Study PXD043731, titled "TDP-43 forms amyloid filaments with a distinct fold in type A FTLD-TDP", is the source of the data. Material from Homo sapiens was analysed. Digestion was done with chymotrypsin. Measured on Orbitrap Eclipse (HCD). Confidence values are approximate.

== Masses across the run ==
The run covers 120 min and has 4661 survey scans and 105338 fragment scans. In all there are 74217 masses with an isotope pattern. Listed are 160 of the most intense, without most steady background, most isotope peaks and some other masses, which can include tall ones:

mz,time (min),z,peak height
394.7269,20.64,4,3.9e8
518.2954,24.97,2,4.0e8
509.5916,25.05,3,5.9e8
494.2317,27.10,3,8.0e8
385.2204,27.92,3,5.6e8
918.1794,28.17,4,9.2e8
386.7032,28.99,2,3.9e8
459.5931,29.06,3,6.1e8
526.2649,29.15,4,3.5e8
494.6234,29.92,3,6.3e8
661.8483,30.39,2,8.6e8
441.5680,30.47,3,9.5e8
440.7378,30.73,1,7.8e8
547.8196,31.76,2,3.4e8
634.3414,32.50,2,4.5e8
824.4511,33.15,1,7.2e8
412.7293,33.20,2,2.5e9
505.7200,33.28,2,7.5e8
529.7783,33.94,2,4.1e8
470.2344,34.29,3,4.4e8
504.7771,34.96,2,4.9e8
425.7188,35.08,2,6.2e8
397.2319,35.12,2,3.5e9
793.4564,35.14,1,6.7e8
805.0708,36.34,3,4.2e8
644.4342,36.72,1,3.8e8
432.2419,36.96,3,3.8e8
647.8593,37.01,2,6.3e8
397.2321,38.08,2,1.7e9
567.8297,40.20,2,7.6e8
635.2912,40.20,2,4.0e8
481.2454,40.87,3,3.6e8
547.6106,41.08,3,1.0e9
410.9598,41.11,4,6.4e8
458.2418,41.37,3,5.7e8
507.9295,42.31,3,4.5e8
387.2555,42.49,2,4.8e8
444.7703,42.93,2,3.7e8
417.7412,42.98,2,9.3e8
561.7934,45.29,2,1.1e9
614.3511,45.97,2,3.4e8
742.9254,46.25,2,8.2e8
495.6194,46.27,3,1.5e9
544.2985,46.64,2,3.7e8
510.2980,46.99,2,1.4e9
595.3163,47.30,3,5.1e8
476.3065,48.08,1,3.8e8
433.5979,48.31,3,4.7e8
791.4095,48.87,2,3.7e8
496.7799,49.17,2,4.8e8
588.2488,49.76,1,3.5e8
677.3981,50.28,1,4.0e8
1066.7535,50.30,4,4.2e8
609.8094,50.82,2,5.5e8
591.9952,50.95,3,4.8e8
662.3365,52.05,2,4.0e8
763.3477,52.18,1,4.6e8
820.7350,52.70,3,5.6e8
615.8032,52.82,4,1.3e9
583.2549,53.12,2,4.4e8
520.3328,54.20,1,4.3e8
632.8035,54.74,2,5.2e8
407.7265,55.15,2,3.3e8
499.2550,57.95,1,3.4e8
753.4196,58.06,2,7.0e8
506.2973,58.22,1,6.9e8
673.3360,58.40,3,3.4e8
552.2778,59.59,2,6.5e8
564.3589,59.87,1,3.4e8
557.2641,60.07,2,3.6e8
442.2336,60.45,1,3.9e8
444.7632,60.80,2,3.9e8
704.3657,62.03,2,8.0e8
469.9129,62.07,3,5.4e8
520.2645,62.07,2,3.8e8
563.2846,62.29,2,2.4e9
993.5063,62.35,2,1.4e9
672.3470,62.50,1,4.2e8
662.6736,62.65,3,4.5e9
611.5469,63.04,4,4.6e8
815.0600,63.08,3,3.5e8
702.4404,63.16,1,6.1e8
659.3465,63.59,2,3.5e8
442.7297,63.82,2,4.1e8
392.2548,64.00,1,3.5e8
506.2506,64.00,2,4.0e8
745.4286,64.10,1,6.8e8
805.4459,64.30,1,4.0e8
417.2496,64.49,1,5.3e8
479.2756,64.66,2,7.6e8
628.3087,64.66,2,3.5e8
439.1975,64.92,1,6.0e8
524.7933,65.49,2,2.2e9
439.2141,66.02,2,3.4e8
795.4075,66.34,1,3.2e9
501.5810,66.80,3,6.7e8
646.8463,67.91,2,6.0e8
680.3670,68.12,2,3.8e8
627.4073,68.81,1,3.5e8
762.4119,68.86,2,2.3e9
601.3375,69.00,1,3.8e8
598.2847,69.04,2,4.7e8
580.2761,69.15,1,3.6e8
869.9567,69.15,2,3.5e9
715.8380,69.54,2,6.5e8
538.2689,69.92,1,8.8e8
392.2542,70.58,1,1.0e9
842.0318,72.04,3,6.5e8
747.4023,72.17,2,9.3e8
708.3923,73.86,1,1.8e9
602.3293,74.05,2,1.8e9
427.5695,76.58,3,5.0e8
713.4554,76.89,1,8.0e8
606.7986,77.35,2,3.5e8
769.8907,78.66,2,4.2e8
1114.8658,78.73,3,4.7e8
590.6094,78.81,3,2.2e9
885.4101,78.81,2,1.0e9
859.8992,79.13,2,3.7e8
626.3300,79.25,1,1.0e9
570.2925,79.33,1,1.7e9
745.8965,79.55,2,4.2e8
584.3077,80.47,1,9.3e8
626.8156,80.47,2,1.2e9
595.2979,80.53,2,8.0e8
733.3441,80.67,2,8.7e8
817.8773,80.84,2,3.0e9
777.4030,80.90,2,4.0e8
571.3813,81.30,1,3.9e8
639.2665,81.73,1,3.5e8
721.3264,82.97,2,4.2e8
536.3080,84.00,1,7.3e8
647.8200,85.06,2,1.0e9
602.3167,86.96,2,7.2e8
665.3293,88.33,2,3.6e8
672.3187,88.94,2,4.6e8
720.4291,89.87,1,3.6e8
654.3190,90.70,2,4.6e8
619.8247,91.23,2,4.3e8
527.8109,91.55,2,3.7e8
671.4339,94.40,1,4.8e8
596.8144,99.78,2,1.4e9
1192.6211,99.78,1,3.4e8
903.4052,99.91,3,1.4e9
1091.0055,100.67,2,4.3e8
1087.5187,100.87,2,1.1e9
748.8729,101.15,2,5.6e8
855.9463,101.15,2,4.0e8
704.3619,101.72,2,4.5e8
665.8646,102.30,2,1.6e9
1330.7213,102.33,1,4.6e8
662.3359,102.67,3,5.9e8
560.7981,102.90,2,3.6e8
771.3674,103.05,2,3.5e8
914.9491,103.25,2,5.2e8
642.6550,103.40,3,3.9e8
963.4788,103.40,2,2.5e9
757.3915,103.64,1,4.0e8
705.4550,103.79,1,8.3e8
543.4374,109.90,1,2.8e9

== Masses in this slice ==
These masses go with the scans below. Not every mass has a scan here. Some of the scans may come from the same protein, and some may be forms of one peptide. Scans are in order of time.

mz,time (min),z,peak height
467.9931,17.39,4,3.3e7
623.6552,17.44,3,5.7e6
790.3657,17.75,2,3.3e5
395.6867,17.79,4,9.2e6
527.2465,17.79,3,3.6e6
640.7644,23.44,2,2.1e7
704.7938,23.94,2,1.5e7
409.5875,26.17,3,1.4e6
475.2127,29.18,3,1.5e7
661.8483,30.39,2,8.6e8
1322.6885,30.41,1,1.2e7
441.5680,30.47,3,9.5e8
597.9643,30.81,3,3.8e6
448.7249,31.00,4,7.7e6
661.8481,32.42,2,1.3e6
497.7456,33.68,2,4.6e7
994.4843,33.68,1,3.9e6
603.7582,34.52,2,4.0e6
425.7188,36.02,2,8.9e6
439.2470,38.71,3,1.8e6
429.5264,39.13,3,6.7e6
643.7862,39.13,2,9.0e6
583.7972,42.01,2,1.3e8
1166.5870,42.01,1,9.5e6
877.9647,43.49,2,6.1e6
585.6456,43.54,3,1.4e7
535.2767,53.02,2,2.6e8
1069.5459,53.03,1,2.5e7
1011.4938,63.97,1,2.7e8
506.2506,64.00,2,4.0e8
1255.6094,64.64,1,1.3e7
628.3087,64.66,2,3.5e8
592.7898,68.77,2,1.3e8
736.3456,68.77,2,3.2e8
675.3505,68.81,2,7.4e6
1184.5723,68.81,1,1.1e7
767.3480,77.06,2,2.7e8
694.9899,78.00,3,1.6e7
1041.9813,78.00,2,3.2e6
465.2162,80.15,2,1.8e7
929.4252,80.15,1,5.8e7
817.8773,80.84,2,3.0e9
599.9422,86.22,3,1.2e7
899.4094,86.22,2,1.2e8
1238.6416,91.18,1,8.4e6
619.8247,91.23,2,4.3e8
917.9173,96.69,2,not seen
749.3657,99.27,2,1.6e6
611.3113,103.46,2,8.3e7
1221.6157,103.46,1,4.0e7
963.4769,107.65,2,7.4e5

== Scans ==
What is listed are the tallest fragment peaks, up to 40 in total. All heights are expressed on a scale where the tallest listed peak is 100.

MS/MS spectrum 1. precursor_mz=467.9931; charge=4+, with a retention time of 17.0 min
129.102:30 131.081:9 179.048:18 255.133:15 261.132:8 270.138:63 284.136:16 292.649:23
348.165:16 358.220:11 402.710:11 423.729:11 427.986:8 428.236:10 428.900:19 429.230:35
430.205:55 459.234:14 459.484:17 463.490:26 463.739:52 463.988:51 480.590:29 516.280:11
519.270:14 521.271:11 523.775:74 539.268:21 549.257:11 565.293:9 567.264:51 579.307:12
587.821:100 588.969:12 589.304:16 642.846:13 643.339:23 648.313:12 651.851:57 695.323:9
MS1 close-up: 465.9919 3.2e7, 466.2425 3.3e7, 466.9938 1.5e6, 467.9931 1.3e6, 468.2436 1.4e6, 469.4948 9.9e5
Fragment ions: {"131.081": "a2+", "179.048": "y1+", "284.136": "b5++", "348.165": "b6++", "402.710": "y6++", "430.205": "b4+", "463.490": "precursor-H2O++++", "463.739": "precursor-NH3++++", "463.988": "precursor-NH3++++ isotope", "480.590": "y11+++", "519.270": "y4+", "523.775": "y8++", "539.268": "a5+", "549.257": "b5-H2O+", "567.264": "b5+", "579.307": "y9-NH3++", "587.821": "y9++", "642.846": "y10-H2O++", "643.339": "y10-NH3++", "648.313": "y5+", "651.851": "y10++", "695.323": "b6+"}
Assignment: SARDHQKLEREARIC(cam) (0.99)

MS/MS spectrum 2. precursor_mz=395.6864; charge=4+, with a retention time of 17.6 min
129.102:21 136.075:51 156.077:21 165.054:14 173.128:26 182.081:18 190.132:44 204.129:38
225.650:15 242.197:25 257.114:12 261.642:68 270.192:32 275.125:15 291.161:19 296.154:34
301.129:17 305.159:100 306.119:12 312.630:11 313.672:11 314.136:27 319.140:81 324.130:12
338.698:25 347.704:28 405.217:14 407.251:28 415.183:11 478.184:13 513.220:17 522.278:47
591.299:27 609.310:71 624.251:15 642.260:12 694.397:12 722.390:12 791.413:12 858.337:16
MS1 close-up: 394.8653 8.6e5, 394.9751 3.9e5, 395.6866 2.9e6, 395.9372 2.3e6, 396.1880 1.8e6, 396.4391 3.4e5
Fragment ions: {"136.075": "immonium Y", "182.081": "y1+", "204.129": "b3++", "242.197": "a2+", "257.114": "y4++", "261.642": "b4++", "270.192": "b2+", "275.125": "int(HH)", "296.154": "b5-H2O++", "301.129": "y2-H2O+", "305.159": "b5++", "306.119": "int(EGH-H2O)", "312.630": "y5-H2O++", "319.140": "y2+", "324.130": "int(EGH)", "405.217": "b7++", "407.251": "b3+", "513.220": "y4+", "522.278": "b4+", "591.299": "b5-H2O+", "609.310": "b5+", "624.251": "y5-H2O+", "642.260": "y5+", "694.397": "a6+", "722.390": "b6+", "791.413": "b7-H2O+", "858.337": "y7+"}
Assignment: RLHDSISEEGHHY (0.99)

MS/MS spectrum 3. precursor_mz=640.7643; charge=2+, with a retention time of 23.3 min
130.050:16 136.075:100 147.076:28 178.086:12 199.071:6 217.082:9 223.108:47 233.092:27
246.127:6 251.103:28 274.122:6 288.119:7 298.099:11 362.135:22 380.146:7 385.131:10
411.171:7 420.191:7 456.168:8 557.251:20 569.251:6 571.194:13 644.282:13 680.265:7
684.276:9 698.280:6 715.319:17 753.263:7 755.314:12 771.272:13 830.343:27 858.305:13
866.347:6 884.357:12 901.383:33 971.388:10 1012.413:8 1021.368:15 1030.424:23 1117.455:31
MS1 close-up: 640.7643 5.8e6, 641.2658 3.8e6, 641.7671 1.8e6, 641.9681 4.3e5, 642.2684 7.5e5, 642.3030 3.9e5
Fragment ions: {"130.050": "y1-NH3+", "136.075": "immonium Y", "147.076": "y1+", "199.071": "int(SE-H2O)", "217.082": "int(SE)", "223.108": "a2+", "233.092": "b2-H2O+", "246.127": "int(C(cam)I-CO)", "251.103": "b2+", "274.122": "int(C(cam)I)", "288.119": "int(SEA)", "298.099": "int(HC(cam))", "362.135": "b3-H2O+", "380.146": "b3+", "385.131": "int(SHC(cam))", "420.191": "y3+", "456.168": "int(ASHC(cam))", "557.251": "y4+", "644.282": "y5+", "715.319": "y6+", "830.343": "y7+", "884.357": "y8-NH3+", "901.383": "y8+", "1012.413": "y9-H2O+", "1021.368": "b9+", "1030.424": "y9+", "1117.455": "y10+"}
Assignment: YSEADASHC(cam)IQ (0.99)

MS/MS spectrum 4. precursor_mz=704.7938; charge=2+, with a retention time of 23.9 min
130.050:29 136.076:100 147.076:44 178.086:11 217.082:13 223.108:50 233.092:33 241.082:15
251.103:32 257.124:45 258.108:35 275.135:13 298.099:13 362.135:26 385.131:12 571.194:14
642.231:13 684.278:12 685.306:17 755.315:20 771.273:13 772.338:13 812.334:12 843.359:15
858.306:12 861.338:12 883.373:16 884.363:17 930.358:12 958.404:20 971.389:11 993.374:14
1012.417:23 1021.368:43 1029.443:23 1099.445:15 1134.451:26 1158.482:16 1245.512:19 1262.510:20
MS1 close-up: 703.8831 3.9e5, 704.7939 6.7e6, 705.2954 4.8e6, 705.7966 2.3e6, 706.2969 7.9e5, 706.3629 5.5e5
Relative to scan 3, this peptide measures about 128.06 Da heavier. Shared peaks include that scan's b2+, b9+ and y1+. Moved by the same mass: scan 3's y4+ to 685.306 (y5+ here), y5+ to 772.338 (y6+ here), y7+ to 958.404 (y8+ here), y8+ to 1029.443 (y9+ here), y9+ to 1158.482 (y10+ here).
Fragment ions: {"130.050": "y1-NH3+", "136.076": "immonium Y", "147.076": "y1+", "217.082": "int(SE)", "223.108": "a2+", "233.092": "b2-H2O+", "251.103": "b2+", "257.124": "y2-H2O+", "258.108": "y2-NH3+", "275.135": "y2+", "362.135": "b3-H2O+", "385.131": "int(SHC(cam))", "685.306": "y5+", "755.315": "y6-NH3+", "772.338": "y6+", "861.338": "b8+", "958.404": "y8+", "993.374": "a9+", "1012.417": "y9-NH3+", "1021.368": "b9+", "1029.443": "y9+", "1134.451": "b10+", "1158.482": "y10+", "1245.512": "y11+", "1262.510": "b11+"}
Assignment: YSEADASHC(cam)IQQ (0.99)

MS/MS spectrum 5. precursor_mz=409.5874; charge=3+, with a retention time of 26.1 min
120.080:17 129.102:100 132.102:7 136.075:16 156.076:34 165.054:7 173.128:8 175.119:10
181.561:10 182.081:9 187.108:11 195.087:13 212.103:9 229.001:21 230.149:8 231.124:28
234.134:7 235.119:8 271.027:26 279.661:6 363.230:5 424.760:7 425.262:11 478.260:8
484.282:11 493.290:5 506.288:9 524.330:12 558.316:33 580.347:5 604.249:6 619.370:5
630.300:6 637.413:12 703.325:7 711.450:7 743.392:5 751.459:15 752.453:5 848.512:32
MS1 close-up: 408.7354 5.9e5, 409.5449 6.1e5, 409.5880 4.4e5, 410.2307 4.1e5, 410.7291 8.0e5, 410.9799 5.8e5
Fragment ions: {"156.076": "y1+", "424.760": "y7++", "425.262": "y3+", "493.290": "y8++", "524.330": "y4+", "637.413": "y5+", "751.459": "y6+", "848.512": "y7+"}
Assignment: LKHPNIVRLH (0.99)

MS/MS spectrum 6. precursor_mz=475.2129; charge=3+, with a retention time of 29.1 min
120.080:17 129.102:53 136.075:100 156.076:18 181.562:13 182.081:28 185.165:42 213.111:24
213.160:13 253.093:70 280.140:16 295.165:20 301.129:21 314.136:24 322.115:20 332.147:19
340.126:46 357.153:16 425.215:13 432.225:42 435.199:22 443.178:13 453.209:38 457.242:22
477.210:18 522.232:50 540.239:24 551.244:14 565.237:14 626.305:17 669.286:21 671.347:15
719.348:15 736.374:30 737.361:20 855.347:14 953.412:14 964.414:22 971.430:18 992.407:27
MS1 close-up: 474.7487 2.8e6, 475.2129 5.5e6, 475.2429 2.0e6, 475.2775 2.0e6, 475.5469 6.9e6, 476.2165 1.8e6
Fragment ions: {"136.075": "immonium Y", "253.093": "b2+", "295.165": "y2+", "301.129": "int(HY)", "322.115": "b3-H2O+", "332.147": "int(GHH)", "340.126": "b3+", "425.215": "a4+", "432.225": "y3+", "435.199": "b4-H2O+", "453.209": "b4+", "477.210": "y8-H2O++", "522.232": "b5-H2O+", "540.239": "b5+", "565.237": "b10++", "626.305": "y5+", "669.286": "b6+", "855.347": "b8+", "953.412": "y8-H2O+", "964.414": "a9+", "971.430": "y8+", "992.407": "b9+"}
Assignment: HDSISEEGHHYL (0.99)

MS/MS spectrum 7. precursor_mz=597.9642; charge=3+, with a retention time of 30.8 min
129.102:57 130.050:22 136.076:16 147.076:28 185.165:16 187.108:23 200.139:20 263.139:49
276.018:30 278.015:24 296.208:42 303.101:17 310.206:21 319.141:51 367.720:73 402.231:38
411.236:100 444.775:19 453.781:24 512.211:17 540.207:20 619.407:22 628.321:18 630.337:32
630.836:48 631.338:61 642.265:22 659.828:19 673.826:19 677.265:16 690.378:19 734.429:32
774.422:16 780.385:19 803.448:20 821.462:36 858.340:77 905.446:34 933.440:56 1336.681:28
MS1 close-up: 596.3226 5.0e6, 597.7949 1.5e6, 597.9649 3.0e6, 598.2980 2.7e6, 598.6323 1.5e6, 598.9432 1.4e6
Compared with scan 2, the neutral mass is about 212.15 Da heavier. Recurring here: that scan's y2+, y5+ and y7+. Shifted by that mass, divided by the ion's charge: scan 2's b3+ to 619.407 (b5+ here), b3++ to 310.206 (b5++ here), b4+ to 734.429 (b6+ here), b4++ to 367.720 (b6++ here), b5+ to 821.462 (b7+ here).
Fragment ions: {"136.076": "immonium Y", "185.165": "a2+", "310.206": "b5++", "319.141": "y2+", "367.720": "b6++", "402.231": "b7-H2O++", "411.236": "b7++", "619.407": "b5+", "631.338": "b11-H2O++", "642.265": "y5+", "734.429": "b6+", "803.448": "b7-H2O+", "821.462": "b7+", "858.340": "y7+", "1336.681": "b12+"}
Assignment: IVRLHDSISEEGHHY (0.99)

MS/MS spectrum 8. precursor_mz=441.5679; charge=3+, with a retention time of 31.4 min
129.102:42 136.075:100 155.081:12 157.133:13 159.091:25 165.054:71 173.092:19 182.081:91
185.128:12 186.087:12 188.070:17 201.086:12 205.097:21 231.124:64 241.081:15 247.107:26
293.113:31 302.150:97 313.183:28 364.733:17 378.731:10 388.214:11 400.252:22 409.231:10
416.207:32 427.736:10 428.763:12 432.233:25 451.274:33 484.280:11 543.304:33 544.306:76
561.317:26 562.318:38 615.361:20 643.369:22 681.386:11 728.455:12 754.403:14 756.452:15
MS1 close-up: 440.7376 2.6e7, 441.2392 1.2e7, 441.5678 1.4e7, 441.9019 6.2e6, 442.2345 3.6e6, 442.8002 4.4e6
Fragment ions: {"136.075": "immonium Y", "182.081": "y1+", "293.113": "y2-H2O+", "313.183": "b5-H2O++", "378.731": "b6++", "388.214": "a3+", "416.207": "b3+", "544.306": "b4+", "643.369": "b5+", "728.455": "a6+", "756.452": "b6+"}
Assignment: RC(cam)VKVLAGQEY (0.99)

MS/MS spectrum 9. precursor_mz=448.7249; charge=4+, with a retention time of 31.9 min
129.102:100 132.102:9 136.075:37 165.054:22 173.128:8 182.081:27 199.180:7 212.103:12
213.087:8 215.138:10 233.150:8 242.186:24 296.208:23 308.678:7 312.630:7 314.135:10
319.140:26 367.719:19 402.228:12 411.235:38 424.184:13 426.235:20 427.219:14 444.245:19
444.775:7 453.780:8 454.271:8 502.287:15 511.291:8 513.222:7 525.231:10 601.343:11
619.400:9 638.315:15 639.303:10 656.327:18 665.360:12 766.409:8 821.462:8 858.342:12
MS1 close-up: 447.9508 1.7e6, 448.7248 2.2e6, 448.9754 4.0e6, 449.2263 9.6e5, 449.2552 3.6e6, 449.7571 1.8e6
Same neutral mass as scan 7, at another charge. Shared peaks include scan 7's b5+, b6++, b7+, b7++, y2+ and y7+.
Fragment ions: {"136.075": "immonium Y", "182.081": "y1+", "312.630": "y5-H2O++", "319.140": "y2+", "367.719": "b6++", "402.228": "b7-H2O++", "411.235": "b7++", "427.219": "b11+++", "502.287": "b9-H2O++", "511.291": "b9++", "513.222": "y4+", "619.400": "b5+", "821.462": "b7+", "858.342": "y7+"}
Assignment: IVRLHDSISEEGHHY (0.99)

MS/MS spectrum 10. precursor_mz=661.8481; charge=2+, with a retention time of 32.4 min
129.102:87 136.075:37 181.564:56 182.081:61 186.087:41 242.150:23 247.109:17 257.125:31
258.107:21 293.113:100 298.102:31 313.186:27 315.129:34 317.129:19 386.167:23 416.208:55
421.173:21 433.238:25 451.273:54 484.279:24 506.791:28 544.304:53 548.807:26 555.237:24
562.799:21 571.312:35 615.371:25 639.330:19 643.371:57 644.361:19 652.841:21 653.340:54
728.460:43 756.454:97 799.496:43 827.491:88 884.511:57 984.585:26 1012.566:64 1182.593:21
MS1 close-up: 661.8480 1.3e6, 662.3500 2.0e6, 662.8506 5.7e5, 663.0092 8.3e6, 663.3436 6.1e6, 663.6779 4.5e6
The same neutral mass as scan 8, at another charge. The peaks in common include that scan's b3+, b4+, b5+, b6+ and y1+.
Fragment ions: {"136.075": "immonium Y", "182.081": "y1+", "186.087": "int(GQ)", "242.150": "int(LAG)", "257.125": "int(AGQ)", "258.107": "int(QE)", "293.113": "y2-H2O+", "313.186": "b5-H2O++", "315.129": "int(GQE)", "386.167": "int(AGQE)", "416.208": "b3+", "421.173": "y3-H2O+", "506.791": "b9++", "544.304": "b4+", "562.799": "b10-NH3++", "571.312": "b10++", "615.371": "a5+", "643.371": "b5+", "652.841": "precursor-H2O++", "653.340": "precursor-NH3++", "728.460": "a6+", "756.454": "b6+", "799.496": "a7+", "827.491": "b7+", "884.511": "b8+", "1012.566": "b9+"}
Assignment: RC(cam)VKVLAGQEY (0.99)

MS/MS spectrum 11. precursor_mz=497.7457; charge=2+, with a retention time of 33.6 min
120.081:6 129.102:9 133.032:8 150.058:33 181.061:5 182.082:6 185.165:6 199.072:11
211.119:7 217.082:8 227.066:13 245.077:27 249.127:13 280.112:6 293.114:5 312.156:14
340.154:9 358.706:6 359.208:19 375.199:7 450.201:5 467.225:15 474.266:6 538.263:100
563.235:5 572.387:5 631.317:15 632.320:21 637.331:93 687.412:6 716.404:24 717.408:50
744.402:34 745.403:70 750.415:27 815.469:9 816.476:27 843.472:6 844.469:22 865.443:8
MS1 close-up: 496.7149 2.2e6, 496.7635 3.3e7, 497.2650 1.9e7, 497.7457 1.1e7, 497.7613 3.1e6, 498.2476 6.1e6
Fragment ions: {"182.082": "y1+", "217.082": "a2+", "227.066": "b2-H2O+", "245.077": "b2+", "293.114": "y2-H2O+", "340.154": "b3-H2O+", "450.201": "y3-NH3+", "467.225": "y3+", "538.263": "y4+", "637.331": "y5+", "750.415": "y6+", "865.443": "y7+"}
Assignment: EDIVAREY (0.98)

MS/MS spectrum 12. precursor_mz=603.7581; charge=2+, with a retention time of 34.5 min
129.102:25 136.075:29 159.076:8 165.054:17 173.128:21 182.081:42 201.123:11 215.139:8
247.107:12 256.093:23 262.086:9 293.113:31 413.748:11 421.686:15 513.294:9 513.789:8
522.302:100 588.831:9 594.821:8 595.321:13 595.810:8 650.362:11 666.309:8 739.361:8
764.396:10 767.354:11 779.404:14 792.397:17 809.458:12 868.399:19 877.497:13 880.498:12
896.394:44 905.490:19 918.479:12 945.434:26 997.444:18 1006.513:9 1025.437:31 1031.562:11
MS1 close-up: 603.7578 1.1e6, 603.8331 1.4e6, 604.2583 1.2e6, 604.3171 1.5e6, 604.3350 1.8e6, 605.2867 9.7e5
Fragment ions: {"136.075": "immonium Y", "182.081": "y1+", "262.086": "b2+", "293.113": "y2-H2O+", "666.309": "b5+", "739.361": "a6+", "767.354": "b6+", "868.399": "a7+", "896.394": "b7+", "945.434": "y7+", "997.444": "a8+", "1025.437": "b8+"}
Assignment: TC(cam)TRFTEEY (0.99)

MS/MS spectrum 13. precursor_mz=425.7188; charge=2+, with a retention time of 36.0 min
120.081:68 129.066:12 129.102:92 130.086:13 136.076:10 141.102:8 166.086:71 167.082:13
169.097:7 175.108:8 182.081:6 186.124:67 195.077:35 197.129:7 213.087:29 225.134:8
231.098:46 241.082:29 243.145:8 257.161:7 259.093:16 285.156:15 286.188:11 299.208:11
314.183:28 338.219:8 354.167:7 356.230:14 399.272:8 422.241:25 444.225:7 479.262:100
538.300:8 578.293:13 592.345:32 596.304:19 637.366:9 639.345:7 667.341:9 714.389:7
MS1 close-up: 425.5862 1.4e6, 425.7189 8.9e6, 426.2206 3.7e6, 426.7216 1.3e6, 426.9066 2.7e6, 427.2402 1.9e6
Fragment ions: {"120.081": "immonium F", "129.066": "int(GA)", "166.086": "y1+", "186.124": "int(GK)", "231.098": "a2+", "241.082": "b2-H2O+", "243.145": "int(GKG)", "257.161": "int(KGA)", "259.093": "b2+", "299.208": "int(LGK)", "314.183": "int(GKGA)", "354.167": "b3-H2O+", "356.230": "int(LGKG)", "422.241": "y4+", "479.262": "y5+", "592.345": "y6+", "596.304": "b6-H2O+", "667.341": "b7-H2O+"}
Assignment: EELGKGAF (0.99)

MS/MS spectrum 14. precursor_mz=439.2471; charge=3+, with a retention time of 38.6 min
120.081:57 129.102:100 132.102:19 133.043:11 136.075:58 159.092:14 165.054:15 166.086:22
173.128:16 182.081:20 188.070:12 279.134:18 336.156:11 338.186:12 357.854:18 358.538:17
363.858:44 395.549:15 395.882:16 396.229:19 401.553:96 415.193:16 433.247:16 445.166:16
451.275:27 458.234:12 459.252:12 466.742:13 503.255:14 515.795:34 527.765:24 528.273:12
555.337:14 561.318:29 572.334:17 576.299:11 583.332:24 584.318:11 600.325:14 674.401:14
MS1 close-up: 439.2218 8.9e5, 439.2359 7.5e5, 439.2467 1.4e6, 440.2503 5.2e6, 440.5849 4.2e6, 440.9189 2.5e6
Fragment ions: {"132.102": "y1+", "133.043": "immonium C(cam)", "415.193": "b3+", "433.247": "precursor-H2O+++", "451.275": "y7++", "458.234": "b7++", "515.795": "y8++", "527.765": "b8-NH3++", "561.318": "y4+", "674.401": "y5+"}
Assignment: EREARIC(cam)RLL (0.99)

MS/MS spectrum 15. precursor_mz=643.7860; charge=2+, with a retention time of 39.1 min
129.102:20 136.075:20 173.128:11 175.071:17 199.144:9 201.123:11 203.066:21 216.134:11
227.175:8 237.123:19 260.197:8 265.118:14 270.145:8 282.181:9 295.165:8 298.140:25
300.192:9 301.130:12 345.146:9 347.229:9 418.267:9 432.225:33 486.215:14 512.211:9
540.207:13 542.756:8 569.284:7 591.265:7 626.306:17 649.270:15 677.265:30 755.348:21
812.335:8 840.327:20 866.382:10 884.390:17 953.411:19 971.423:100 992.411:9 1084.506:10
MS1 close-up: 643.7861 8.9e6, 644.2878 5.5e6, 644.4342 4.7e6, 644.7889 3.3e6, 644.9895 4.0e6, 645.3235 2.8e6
Against scan 6, the neutral mass is about 137.06 Da lighter. Shared peaks include that scan's y2+, y3+, y5+ and y8+. Shifted by that mass: that scan's b3+ to 203.066 (b2+ here).
Fragment ions: {"136.075": "immonium Y", "173.128": "int(SI-CO)", "175.071": "a2+", "201.123": "int(SI)", "203.066": "b2+", "295.165": "y2+", "298.140": "b3-H2O+", "301.130": "int(HY)", "432.225": "y3+", "486.215": "y8++", "542.756": "y9++", "569.284": "y4+", "626.306": "y5+", "755.348": "y6+", "866.382": "y7-H2O+", "884.390": "y7+", "953.411": "y8-H2O+", "971.423": "y8+", "992.411": "b9+", "1084.506": "y9+"}
Assignment: DSISEEGHHYL (0.99)

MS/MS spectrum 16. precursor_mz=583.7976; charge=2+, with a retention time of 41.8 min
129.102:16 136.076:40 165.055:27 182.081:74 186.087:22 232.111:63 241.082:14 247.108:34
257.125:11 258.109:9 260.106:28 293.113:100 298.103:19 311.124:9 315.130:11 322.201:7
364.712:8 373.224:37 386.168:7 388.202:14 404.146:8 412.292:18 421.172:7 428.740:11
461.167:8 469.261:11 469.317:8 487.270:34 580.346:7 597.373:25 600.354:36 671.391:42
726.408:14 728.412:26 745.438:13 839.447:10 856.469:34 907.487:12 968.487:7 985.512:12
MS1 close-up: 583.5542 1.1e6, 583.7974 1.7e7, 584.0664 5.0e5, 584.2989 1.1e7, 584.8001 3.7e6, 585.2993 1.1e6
Against scan 10, this peptide measures about 156.10 Da lighter. The peaks in common include scan 10's y1+. Shifted by that mass: that scan's b3+ to 260.106 (b2+ here), b4+ to 388.202 (b3+ here), b5+ to 487.270 (b4+ here), b6+ to 600.354 (b5+ here), b7+ to 671.391 (b6+ here).
Fragment ions: {"136.076": "immonium Y", "182.081": "y1+", "186.087": "int(GQ)", "232.111": "a2+", "257.125": "int(AGQ)", "258.109": "int(QE)", "260.106": "b2+", "293.113": "y2-H2O+", "311.124": "y2+", "315.130": "int(GQE)", "364.712": "b7++", "386.168": "int(AGQE)", "388.202": "b3+", "412.292": "int(KVLA)", "421.172": "y3-H2O+", "428.740": "b8++", "469.261": "b4-H2O+", "487.270": "b4+", "600.354": "b5+", "671.391": "b6+", "728.412": "b7+", "839.447": "b8-NH3+", "856.469": "b8+", "907.487": "y8+", "968.487": "b9-NH3+", "985.512": "b9+"}
Assignment: C(cam)VKVLAGQEY (0.99)

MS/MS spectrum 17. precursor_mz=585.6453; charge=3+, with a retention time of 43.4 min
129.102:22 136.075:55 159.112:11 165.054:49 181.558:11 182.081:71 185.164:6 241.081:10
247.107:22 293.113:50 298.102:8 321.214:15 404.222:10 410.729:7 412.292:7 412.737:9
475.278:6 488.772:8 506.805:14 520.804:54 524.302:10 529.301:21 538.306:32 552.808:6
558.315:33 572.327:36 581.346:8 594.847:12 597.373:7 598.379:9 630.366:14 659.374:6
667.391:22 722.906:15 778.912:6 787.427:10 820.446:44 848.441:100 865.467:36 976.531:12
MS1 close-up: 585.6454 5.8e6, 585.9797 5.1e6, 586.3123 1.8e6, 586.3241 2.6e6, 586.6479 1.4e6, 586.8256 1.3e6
Relative to scan 8, the neutral mass is about 432.23 Da heavier. Shared peaks include scan 8's y1+. Moved by the same mass, divided by the ion's charge: that scan's b3+ to 848.441 (b7+ here), b4+ to 976.531 (b8+ here), b6++ to 594.847 (b10++ here).
Fragment ions: {"136.075": "immonium Y", "159.112": "a2+", "182.081": "y1+", "293.113": "y2-H2O+", "412.292": "int(KVLA)", "488.772": "b8++", "529.301": "b9-H2O++", "538.306": "b9++", "581.346": "b5-NH3+", "594.847": "b10++", "598.379": "b5+", "630.366": "b11++", "722.906": "b13++", "778.912": "b14-NH3++", "787.427": "b14++", "820.446": "a7+", "848.441": "b7+", "976.531": "b8+"}
Assignment: SVVRRC(triox)VKVLAGQEY (0.85)

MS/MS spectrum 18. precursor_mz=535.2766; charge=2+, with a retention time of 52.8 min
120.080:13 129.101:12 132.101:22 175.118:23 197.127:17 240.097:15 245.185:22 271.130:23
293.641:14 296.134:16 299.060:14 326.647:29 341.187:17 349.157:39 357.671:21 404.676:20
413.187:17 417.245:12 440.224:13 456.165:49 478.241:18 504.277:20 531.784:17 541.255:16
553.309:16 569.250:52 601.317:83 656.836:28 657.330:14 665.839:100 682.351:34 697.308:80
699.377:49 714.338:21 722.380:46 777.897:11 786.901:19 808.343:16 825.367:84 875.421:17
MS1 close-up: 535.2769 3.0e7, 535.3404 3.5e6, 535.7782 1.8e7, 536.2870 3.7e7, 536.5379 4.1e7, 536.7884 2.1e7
Fragment ions: {"132.101": "y1+", "245.185": "y2+", "296.134": "b3+", "349.157": "b6++", "404.676": "b7-NH3++", "413.187": "b7++", "456.165": "b4+", "541.255": "a5+", "569.250": "b5+", "697.308": "b6+", "808.343": "b7-NH3+", "825.367": "b7+"}
Assignment: ASHC(cam)IQQIL (0.99)

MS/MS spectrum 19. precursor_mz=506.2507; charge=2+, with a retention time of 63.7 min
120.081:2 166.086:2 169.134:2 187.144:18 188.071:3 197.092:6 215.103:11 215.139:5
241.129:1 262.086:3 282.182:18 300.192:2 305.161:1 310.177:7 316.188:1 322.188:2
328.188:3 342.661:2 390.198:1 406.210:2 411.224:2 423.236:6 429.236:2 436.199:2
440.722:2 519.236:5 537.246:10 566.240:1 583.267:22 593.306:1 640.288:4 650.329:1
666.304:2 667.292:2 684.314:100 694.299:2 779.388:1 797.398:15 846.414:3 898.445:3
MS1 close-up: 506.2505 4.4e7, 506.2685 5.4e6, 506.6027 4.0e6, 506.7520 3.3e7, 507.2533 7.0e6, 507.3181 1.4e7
Fragment ions: {"120.081": "immonium F", "166.086": "y1+", "187.144": "int(TI-CO)", "197.092": "b2-H2O+", "215.103": "b2+", "215.139": "int(TI)", "262.086": "int(TC(cam))", "300.192": "a3+", "305.161": "y2-NH3+", "310.177": "b3-H2O+", "316.188": "int(TIT)", "322.188": "y2+", "328.188": "b3+", "342.661": "y5++", "390.198": "y6-H2O++", "406.210": "y3-NH3+", "411.224": "b4-H2O+", "423.236": "y3+", "429.236": "b4+", "440.722": "y7-H2O++", "519.236": "int(TC(cam)TR)", "566.240": "y4-NH3+", "583.267": "y4+", "666.304": "y5-H2O+", "667.292": "y5-NH3+", "684.314": "y5+", "779.388": "y6-H2O+", "797.398": "y6+", "846.414": "b7+", "898.445": "y7+"}
Assignment: (ac)-ATITC(cam)TRF (0.99)

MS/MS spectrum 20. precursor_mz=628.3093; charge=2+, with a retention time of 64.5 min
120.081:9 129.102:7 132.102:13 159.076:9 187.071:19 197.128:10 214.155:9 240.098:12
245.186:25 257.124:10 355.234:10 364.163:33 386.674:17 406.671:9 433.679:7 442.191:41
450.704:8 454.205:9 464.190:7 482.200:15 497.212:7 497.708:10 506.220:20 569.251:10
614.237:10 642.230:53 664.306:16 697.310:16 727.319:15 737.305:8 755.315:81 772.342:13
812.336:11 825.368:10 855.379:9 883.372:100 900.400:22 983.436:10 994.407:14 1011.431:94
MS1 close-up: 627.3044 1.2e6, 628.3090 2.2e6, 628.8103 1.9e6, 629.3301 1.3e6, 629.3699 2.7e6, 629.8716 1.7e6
Relative to scan 18, this peptide measures about 186.07 Da heavier. Shared peaks include that scan's y1+ and y2+. Shifted by that mass, divided by the ion's charge: that scan's b3+ to 482.200 (b5+ here), b4+ to 642.230 (b6+ here), b5+ to 755.315 (b7+ here), b6+ to 883.372 (b8+ here), b6++ to 442.191 (b8++ here).
Fragment ions: {"132.102": "y1+", "159.076": "a2+", "187.071": "b2+", "240.098": "b3-H2O+", "245.186": "y2+", "257.124": "int(QQ)", "355.234": "y3-H2O+", "433.679": "b8-NH3++", "442.191": "b8++", "454.205": "a5+", "464.190": "b5-H2O+", "482.200": "b5+", "497.212": "b9-H2O++", "497.708": "b9-NH3++", "506.220": "b9++", "614.237": "a6+", "642.230": "b6+", "727.319": "a7+", "737.305": "b7-H2O+", "755.315": "b7+", "855.379": "a8+", "883.372": "b8+", "983.436": "a9+", "994.407": "b9-NH3+", "1011.431": "b9+"}
Assignment: ADASHC(cam)IQQIL (0.99)

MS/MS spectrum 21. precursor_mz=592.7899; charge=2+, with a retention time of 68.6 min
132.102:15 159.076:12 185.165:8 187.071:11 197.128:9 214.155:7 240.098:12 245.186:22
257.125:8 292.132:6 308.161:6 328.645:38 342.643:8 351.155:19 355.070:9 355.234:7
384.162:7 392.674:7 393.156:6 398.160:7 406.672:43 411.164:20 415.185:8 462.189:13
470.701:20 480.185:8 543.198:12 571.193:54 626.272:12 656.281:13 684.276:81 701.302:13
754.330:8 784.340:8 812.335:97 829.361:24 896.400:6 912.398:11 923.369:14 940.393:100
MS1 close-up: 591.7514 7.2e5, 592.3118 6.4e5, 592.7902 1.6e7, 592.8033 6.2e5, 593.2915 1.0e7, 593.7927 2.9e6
Relative to scan 20, the neutral mass is about 71.04 Da lighter. The peaks in common include scan 20's y1+ and y2+. Moved by the same mass, divided by the ion's charge: that scan's b5+ to 411.164 (b4+ here), b6+ to 571.193 (b5+ here), b7+ to 684.276 (b6+ here), b8+ to 812.335 (b7+ here), b8++ to 406.672 (b7++ here).
Fragment ions: {"132.102": "y1+", "159.076": "a2+", "187.071": "b2+", "245.186": "y2+", "257.125": "int(QQ)", "342.643": "b6++", "355.234": "y3-H2O+", "393.156": "b4-H2O+", "398.160": "b7-NH3++", "406.672": "b7++", "411.164": "b4+", "462.189": "b8-NH3++", "470.701": "b8++", "543.198": "a5+", "571.193": "b5+", "656.281": "a6+", "684.276": "b6+", "784.340": "a7+", "812.335": "b7+", "912.398": "a8+", "923.369": "b8-NH3+", "940.393": "b8+"}
Assignment: DASHC(cam)IQQIL (0.99)

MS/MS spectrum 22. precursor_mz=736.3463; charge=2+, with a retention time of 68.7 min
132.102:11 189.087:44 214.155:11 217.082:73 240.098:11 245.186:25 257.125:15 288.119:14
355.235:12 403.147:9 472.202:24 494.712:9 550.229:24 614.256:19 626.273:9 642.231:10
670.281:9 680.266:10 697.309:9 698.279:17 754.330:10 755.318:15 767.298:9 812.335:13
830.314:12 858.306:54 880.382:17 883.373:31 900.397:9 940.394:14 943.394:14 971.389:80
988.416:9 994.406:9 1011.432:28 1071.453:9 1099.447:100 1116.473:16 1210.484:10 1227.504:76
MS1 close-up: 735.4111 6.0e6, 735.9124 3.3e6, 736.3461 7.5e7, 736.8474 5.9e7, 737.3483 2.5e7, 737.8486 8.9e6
Against scan 20, this peptide measures about 216.07 Da heavier. The peaks in common include scan 20's y1+ and y2+. Shifted by that mass: that scan's b2+ to 403.147 (b4+ here), b5+ to 698.279 (b7+ here), b6+ to 858.306 (b8+ here), b7+ to 971.389 (b9+ here), b8+ to 1099.447 (b10+ here).
Fragment ions: {"132.102": "y1+", "189.087": "a2+", "217.082": "b2+", "245.186": "y2+", "257.125": "int(QQ)", "288.119": "b3+", "355.235": "y3-H2O+", "403.147": "b4+", "550.229": "b10++", "614.256": "b11++", "670.281": "a7+", "680.266": "b7-H2O+", "698.279": "b7+", "830.314": "a8+", "858.306": "b8+", "943.394": "a9+", "971.389": "b9+", "1071.453": "a10+", "1099.447": "b10+", "1210.484": "b11-NH3+", "1227.504": "b11+"}
Assignment: SEADASHC(cam)IQQIL (0.99)

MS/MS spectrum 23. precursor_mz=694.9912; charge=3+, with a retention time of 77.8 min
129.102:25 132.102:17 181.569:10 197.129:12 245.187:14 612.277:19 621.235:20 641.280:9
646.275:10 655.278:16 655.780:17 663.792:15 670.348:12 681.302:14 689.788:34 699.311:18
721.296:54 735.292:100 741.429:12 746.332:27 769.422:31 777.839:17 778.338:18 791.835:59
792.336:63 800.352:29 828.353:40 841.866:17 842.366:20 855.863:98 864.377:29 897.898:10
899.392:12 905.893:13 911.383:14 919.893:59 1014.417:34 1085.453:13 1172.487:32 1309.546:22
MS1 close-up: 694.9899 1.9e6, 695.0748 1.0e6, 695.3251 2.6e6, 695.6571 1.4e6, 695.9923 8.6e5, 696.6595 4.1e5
Relative to scan 22, this peptide measures about 611.27 Da heavier. Shared peaks include scan 22's y1+ and y2+. Moved by the same mass, divided by the ion's charge: scan 22's b2+ to 828.353 (b6+ here), b3+ to 899.392 (b7+ here), b4+ to 1014.417 (b8+ here), b7+ to 1309.546 (b11+ here), b10++ to 855.863 (b14++ here).
Fragment ions: {"132.102": "y1+", "245.187": "y2+", "612.277": "b4+", "646.275": "b11-H2O++", "655.278": "b11++", "655.780": "b11++ isotope", "681.302": "b5-H2O+", "699.311": "b5+", "735.292": "b12++", "791.835": "b13++", "792.336": "b13++ isotope", "828.353": "b6+", "855.863": "b14++", "899.392": "b7+", "911.383": "b15-NH3++", "919.893": "b15++", "1014.417": "b8+", "1085.453": "b9+", "1172.487": "b10+", "1309.546": "b11+"}
Assignment: REYYSEADASHC(cam)IQQIL (0.99)

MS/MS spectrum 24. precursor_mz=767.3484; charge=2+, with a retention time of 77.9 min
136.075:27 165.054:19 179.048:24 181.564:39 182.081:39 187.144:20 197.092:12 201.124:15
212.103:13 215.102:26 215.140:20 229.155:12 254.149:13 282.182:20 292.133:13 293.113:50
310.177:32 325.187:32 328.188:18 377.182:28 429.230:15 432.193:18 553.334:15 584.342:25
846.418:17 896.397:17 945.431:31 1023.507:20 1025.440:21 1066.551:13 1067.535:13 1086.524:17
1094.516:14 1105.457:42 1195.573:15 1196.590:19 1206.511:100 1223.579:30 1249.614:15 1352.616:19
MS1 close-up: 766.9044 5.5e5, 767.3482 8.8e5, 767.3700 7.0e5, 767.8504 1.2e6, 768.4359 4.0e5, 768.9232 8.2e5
Compared with scan 19, the neutral mass is about 522.20 Da heavier. Shared peaks include that scan's b2+, b3+, b4+ and b7+. Shifted by that mass: scan 19's y3+ to 945.431 (y7+ here), y4+ to 1105.457 (y8+ here), y5+ to 1206.511 (y9+ here).
Fragment ions: {"136.075": "immonium Y", "182.081": "y1+", "187.144": "int(TI-CO)", "197.092": "b2-H2O+", "215.102": "b2+", "215.140": "int(TI)", "293.113": "y2-H2O+", "310.177": "b3-H2O+", "328.188": "b3+", "429.230": "b4+", "846.418": "b7+", "945.431": "y7+", "1094.516": "b9+", "1105.457": "y8+", "1195.573": "a10+", "1206.511": "y9+", "1223.579": "b10+", "1352.616": "b11+"}
Assignment: (ac)-ATITC(cam)TRFTEEY (0.99)

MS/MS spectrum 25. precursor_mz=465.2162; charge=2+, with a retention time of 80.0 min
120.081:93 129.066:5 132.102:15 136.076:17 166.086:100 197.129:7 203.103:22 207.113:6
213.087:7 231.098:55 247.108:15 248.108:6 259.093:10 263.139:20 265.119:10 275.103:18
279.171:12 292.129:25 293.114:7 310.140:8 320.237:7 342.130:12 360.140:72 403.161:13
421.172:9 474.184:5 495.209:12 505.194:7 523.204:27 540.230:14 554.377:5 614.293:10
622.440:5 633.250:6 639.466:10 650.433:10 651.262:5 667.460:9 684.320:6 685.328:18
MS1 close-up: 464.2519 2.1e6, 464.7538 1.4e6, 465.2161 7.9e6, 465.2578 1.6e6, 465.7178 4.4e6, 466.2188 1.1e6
Fragment ions: {"120.081": "immonium F", "136.076": "immonium Y", "166.086": "y1+", "203.103": "a2+", "213.087": "b2-H2O+", "231.098": "b2+", "259.093": "int(EE)", "265.119": "int(EY-CO)", "275.103": "int(EY-H2O)", "279.171": "y2+", "292.129": "int(YQ)", "293.114": "int(EY)", "342.130": "b3-H2O+", "360.140": "b3+", "403.161": "int(EYQ-H2O)", "421.172": "int(EYQ)", "495.209": "a4+", "505.194": "b4-H2O+", "523.204": "b4+", "633.250": "b5-H2O+", "651.262": "b5+"}
Assignment: TEEYQLF (0.95)

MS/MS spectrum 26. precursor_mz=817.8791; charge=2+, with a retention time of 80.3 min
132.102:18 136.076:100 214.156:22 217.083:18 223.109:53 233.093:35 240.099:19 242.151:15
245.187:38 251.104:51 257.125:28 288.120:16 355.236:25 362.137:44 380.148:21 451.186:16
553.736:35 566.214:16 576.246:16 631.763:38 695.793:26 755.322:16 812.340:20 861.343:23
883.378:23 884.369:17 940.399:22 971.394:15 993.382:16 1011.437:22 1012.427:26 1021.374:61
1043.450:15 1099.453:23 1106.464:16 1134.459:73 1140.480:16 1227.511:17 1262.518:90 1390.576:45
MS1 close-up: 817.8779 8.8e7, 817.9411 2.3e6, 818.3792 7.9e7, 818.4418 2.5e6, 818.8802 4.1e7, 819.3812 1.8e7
Relative to scan 22, the neutral mass is about 163.07 Da heavier. Recurring here: scan 22's y1+ and y2+. Shifted by that mass: that scan's b2+ to 380.148 (b3+ here), b3+ to 451.186 (b4+ here), b4+ to 566.214 (b5+ here), b7+ to 861.343 (b8+ here), b8+ to 1021.374 (b9+ here).
Fragment ions: {"132.102": "y1+", "136.076": "immonium Y", "214.156": "int(IQ-CO)", "217.083": "int(SE)", "223.109": "a2+", "233.093": "b2-H2O+", "242.151": "int(IQ)", "245.187": "y2+", "251.104": "b2+", "257.125": "int(QQ)", "288.120": "int(SEA)", "355.236": "y3-H2O+", "362.137": "b3-H2O+", "380.148": "b3+", "451.186": "b4+", "566.214": "b5+", "631.763": "b11++", "695.793": "b12++", "861.343": "b8+", "993.382": "a9+", "1021.374": "b9+", "1106.464": "a10+", "1134.459": "b10+", "1262.518": "b11+", "1390.576": "b12+"}
Assignment: YSEADASHC(cam)IQQIL (0.99)

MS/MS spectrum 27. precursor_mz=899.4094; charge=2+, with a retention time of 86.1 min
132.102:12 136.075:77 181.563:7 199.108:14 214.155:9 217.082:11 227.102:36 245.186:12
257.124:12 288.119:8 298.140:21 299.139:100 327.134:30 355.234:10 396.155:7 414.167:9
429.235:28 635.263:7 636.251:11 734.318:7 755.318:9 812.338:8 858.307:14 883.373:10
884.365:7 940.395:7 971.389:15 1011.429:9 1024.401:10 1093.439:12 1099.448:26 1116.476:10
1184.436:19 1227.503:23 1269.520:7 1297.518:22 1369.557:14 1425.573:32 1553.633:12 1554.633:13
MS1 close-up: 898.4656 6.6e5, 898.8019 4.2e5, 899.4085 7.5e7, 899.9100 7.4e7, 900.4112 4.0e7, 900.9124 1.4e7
Relative to scan 26, this peptide measures about 163.06 Da heavier. The peaks in common include scan 26's y1+ and y2+. Shifted by that mass: that scan's b2+ to 414.167 (b3+ here), b8+ to 1024.401 (b9+ here), b9+ to 1184.436 (b10+ here), b10+ to 1297.518 (b11+ here), b11+ to 1425.573 (b12+ here).
Fragment ions: {"132.102": "y1+", "136.075": "immonium Y", "217.082": "int(SE)", "245.186": "y2+", "257.124": "int(QQ)", "288.119": "int(SEA)", "299.139": "a2+", "327.134": "b2+", "355.234": "y3-H2O+", "396.155": "b3-H2O+", "414.167": "b3+", "1024.401": "b9+", "1184.436": "b10+", "1269.520": "a11+", "1297.518": "b11+", "1425.573": "b12+", "1553.633": "b13+", "1554.633": "b13+ isotope"}
Assignment: YYSEADASHC(cam)IQQIL (0.99)

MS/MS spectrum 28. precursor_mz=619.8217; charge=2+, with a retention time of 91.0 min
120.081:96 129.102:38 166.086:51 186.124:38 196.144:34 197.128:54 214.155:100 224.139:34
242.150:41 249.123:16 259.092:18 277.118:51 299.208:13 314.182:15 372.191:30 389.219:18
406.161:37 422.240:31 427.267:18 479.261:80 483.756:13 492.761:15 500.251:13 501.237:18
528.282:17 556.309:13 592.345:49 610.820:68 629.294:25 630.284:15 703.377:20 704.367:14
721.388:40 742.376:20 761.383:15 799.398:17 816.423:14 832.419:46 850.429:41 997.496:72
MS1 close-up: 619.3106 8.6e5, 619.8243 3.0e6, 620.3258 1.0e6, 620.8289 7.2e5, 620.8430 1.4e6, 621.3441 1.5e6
Compared with scan 13, the neutral mass is about 388.21 Da heavier. Recurring here: scan 13's y1+, y4+, y5+ and y6+.
Fragment ions: {"120.081": "immonium F", "166.086": "y1+", "186.124": "int(GK)", "214.155": "a2+", "224.139": "b2-H2O+", "242.150": "b2+", "249.123": "int(FE-CO)", "259.092": "int(EE)", "277.118": "int(FE)", "299.208": "int(LGK)", "314.182": "int(GKGA)", "372.191": "b3-NH3+", "389.219": "b3+", "406.161": "int(FEE)", "422.240": "y4+", "479.261": "y5+", "492.761": "b9-H2O++", "500.251": "b4-H2O+", "501.237": "b4-NH3+", "528.282": "b10-H2O++", "592.345": "y6+", "610.820": "precursor-H2O++", "629.294": "b5-H2O+", "703.377": "y7-H2O+", "704.367": "y7-NH3+", "721.388": "y7+", "742.376": "b6-H2O+", "799.398": "b7-H2O+", "832.419": "y8-H2O+", "850.429": "y8+", "997.496": "y9+"}
Assignment: QLFEELGKGAF (0.99)

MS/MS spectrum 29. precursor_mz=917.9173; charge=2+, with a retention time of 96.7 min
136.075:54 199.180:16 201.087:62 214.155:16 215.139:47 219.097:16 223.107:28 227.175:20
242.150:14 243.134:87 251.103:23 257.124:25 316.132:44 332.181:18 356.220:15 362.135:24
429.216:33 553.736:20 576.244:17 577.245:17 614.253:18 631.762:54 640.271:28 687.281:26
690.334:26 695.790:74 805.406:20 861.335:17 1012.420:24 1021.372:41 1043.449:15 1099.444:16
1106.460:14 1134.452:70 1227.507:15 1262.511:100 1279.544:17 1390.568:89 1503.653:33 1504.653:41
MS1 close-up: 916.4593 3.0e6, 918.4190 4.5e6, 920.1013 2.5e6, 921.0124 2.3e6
Compared with scan 26, this peptide measures about 200.08 Da heavier. The peaks in common include that scan's b2+, b8+, b9+, b10+, b11+, b11++, b12+ and b12++. Shifted by that mass: that scan's y1+ to 332.181 (y3+ here).
Fragment ions: {"136.075": "immonium Y", "199.180": "int(IL-CO)", "201.087": "y2-H2O+", "214.155": "int(IQ-CO)", "215.139": "int(LE-CO)", "219.097": "y2+", "223.107": "a2+", "227.175": "int(IL)", "242.150": "int(IQ)", "243.134": "int(LE)", "251.103": "b2+", "257.124": "int(QQ)", "332.181": "y3+", "356.220": "int(ILE)", "362.135": "b3-H2O+", "631.762": "b11++", "687.281": "b12-NH3++", "695.790": "b12++", "861.335": "b8+", "1021.372": "b9+", "1106.460": "a10+", "1134.452": "b10+", "1262.511": "b11+", "1390.568": "b12+", "1503.653": "b13+", "1504.653": "b13+ isotope"}
Assignment: YSEADASHC(cam)IQQILEA (0.99)

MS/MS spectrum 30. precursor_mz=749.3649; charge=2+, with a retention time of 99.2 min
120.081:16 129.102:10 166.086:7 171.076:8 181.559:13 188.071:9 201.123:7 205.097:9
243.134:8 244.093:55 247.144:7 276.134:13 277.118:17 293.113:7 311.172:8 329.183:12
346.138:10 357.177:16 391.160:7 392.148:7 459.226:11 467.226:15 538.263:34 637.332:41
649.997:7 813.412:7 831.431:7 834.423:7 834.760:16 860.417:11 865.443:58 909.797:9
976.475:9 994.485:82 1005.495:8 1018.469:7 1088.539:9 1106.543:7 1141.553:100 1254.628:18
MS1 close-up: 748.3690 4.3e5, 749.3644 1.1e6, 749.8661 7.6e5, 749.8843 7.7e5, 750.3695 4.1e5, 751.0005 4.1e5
Compared with scan 11, this peptide measures about 503.24 Da heavier. The peaks in common include that scan's y3+, y4+, y5+ and y7+.
Fragment ions: {"120.081": "immonium F", "243.134": "int(EL)", "244.093": "b3+", "277.118": "int(FE)", "293.113": "y2-H2O+", "329.183": "a4+", "357.177": "b4+", "392.148": "int(FED)", "467.226": "y3+", "538.263": "y4+", "637.332": "y5+", "865.443": "y7+", "976.475": "y8-H2O+", "994.485": "y8+", "1141.553": "y9+", "1254.628": "y10+"}
Assignment: GGELFEDIVAREY (0.99)

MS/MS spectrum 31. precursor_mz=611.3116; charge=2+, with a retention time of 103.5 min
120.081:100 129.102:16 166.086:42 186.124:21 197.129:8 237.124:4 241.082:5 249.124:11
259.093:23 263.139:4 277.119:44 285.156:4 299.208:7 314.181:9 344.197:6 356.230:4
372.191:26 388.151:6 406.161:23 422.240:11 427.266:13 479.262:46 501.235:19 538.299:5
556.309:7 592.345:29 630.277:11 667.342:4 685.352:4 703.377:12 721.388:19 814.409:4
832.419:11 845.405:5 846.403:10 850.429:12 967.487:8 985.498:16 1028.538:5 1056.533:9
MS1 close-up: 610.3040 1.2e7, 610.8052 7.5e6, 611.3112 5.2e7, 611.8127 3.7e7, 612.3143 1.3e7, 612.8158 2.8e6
Relative to scan 28, this peptide measures about 17.02 Da lighter. Shared peaks include scan 28's y1+, y4+, y5+, y6+, y7+ and y8+. Moved by the same mass: scan 28's b3+ to 372.191.
Fragment ions: {"120.081": "immonium F", "166.086": "y1+", "186.124": "int(GK)", "197.129": "a2+", "237.124": "y2+", "241.082": "int(EE-H2O)", "249.124": "int(FE-CO)", "259.093": "int(EE)", "277.119": "int(FE)", "299.208": "int(LGK)", "314.181": "int(GKGA)", "344.197": "a3+", "356.230": "int(LGKG)", "372.191": "b3+", "388.151": "int(FEE-H2O)", "406.161": "int(FEE)", "422.240": "y4+", "479.262": "y5+", "501.235": "b4+", "592.345": "y6+", "630.277": "b5+", "703.377": "y7-H2O+", "721.388": "y7+", "832.419": "y8-H2O+", "850.429": "y8+", "967.487": "b9-H2O+", "985.498": "b9+", "1028.538": "a10+", "1056.533": "b10+"}
Assignment: (pyro)-QLFEELGKGAF (0.99)

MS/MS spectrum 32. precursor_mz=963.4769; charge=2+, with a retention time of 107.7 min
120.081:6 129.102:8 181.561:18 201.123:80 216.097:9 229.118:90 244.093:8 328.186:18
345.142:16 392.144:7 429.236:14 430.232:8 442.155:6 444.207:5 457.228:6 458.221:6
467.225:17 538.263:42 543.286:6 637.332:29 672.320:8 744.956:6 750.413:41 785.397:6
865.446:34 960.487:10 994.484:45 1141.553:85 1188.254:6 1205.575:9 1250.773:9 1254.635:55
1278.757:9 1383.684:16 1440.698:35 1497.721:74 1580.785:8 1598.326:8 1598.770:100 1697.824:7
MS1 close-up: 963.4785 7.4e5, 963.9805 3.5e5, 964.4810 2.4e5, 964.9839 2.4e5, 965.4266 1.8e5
Compared with scan 30, this peptide measures about 428.22 Da heavier. Shared peaks include that scan's y3+, y4+, y5+, y7+, y8+, y9+ and y10+. Shifted by that mass: that scan's b3+ to 672.320 (b7+ here), b4+ to 785.397 (b8+ here).
Fragment ions: {"120.081": "immonium F", "201.123": "a2+", "216.097": "int(TGG)", "229.118": "b2+", "244.093": "int(GGE)", "328.186": "b3+", "345.142": "int(TGGE)", "392.144": "int(FED)", "429.236": "b4+", "457.228": "int(EDIV)", "467.225": "y3+", "538.263": "y4+", "637.332": "y5+", "672.320": "b7+", "750.413": "y6+", "785.397": "b8+", "865.446": "y7+", "994.484": "y8+", "1141.553": "y9+", "1254.635": "y10+", "1383.684": "y11+", "1440.698": "y12+", "1497.721": "y13+", "1598.770": "y14+", "1697.824": "y15+"}
Assignment: DLVTGGELFEDIVAREY (0.99)

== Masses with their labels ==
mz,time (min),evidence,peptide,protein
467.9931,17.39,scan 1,SARDHQKLEREARIC(cam),CAMK2A (or a close relative)
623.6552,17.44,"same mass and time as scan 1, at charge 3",SARDHQKLEREARIC(cam),CAMK2A (or a close relative)
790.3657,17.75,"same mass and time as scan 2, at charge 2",RLHDSISEEGHHY,CAMK2A
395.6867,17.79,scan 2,RLHDSISEEGHHY,CAMK2A
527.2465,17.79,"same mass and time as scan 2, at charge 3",RLHDSISEEGHHY,CAMK2A
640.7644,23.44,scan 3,YSEADASHC(cam)IQ,CAMK2A (or a close relative)
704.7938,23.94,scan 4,YSEADASHC(cam)IQQ,CAMK2A (or a close relative)
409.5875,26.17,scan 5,LKHPNIVRLH,CAMK2A (or a close relative)
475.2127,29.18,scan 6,HDSISEEGHHYL,CAMK2A
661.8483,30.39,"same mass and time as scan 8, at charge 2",RC(cam)VKVLAGQEY,CAMK2A
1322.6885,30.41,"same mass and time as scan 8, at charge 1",RC(cam)VKVLAGQEY,CAMK2A
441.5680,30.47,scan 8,RC(cam)VKVLAGQEY,CAMK2A
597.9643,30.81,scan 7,IVRLHDSISEEGHHY,CAMK2A
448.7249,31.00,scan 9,IVRLHDSISEEGHHY,CAMK2A
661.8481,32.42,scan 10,RC(cam)VKVLAGQEY,CAMK2A
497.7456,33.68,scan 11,EDIVAREY,CAMK2A (or a close relative)
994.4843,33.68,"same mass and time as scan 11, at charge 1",EDIVAREY,CAMK2A (or a close relative)
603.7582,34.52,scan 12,TC(cam)TRFTEEY,CAMK2A
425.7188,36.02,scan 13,EELGKGAF,CAMK2A (or a close relative)
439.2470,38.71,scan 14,EREARIC(cam)RLL,CAMK2A (or a close relative)
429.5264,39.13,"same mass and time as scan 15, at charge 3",DSISEEGHHYL,CAMK2A
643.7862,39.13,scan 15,DSISEEGHHYL,CAMK2A
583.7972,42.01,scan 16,C(cam)VKVLAGQEY,CAMK2A
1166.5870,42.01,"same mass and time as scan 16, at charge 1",C(cam)VKVLAGQEY,CAMK2A
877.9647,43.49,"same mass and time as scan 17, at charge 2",SVVRRC(triox)VKVLAGQEY,CAMK2A
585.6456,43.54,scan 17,SVVRRC(triox)VKVLAGQEY,CAMK2A
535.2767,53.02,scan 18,ASHC(cam)IQQIL,CAMK2A (or a close relative)
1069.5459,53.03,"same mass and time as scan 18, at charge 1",ASHC(cam)IQQIL,CAMK2A (or a close relative)
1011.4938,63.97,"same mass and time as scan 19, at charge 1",(ac)-ATITC(cam)TRF,CAMK2A
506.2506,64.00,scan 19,(ac)-ATITC(cam)TRF,CAMK2A
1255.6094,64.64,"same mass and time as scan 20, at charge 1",ADASHC(cam)IQQIL,CAMK2A (or a close relative)
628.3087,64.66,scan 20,ADASHC(cam)IQQIL,CAMK2A (or a close relative)
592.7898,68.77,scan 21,DASHC(cam)IQQIL,CAMK2A (or a close relative)
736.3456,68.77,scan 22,SEADASHC(cam)IQQIL,CAMK2A (or a close relative)
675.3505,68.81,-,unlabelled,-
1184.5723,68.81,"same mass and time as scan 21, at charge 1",DASHC(cam)IQQIL,CAMK2A (or a close relative)
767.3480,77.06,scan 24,(ac)-ATITC(cam)TRFTEEY,CAMK2A
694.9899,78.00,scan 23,REYYSEADASHC(cam)IQQIL,CAMK2A (or a close relative)
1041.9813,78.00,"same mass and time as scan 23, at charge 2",REYYSEADASHC(cam)IQQIL,CAMK2A (or a close relative)
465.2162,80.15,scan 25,TEEYQLF,CAMK2A
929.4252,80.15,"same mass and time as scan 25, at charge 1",TEEYQLF,CAMK2A
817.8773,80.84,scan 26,YSEADASHC(cam)IQQIL,CAMK2A (or a close relative)
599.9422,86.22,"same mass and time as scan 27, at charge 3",YYSEADASHC(cam)IQQIL,CAMK2A (or a close relative)
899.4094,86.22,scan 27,YYSEADASHC(cam)IQQIL,CAMK2A (or a close relative)
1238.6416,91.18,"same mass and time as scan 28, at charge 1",QLFEELGKGAF,CAMK2A (or a close relative)
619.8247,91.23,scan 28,QLFEELGKGAF,CAMK2A (or a close relative)
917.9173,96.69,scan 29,YSEADASHC(cam)IQQILEA,CAMK2A (or a close relative)
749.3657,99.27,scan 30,GGELFEDIVAREY,CAMK2A (or a close relative)
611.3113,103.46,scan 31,(pyro)-QLFEELGKGAF,CAMK2A (or a close relative)
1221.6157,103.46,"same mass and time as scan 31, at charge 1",(pyro)-QLFEELGKGAF,CAMK2A (or a close relative)
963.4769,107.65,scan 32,DLVTGGELFEDIVAREY,CAMK2A (or a close relative)

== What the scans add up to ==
- Scans 1, 2, 3, 4, 5, 6, 7, 8, 9, 10, 11, 12, 13, 14, 15, 16, 17, 18, 19, 20, 21, 22, 23, 24, 25, 26, 27, 28, 29, 30, 31 and 32: 29 peptides of Calcium/calmodulin-dependent protein kinase type II subunit alpha (CAMK2A, Q9UQM7). These scans cover residues 2-39, 50-87 and 90-122 of its 478 residues. 18 of the peptides could also come from a close relative.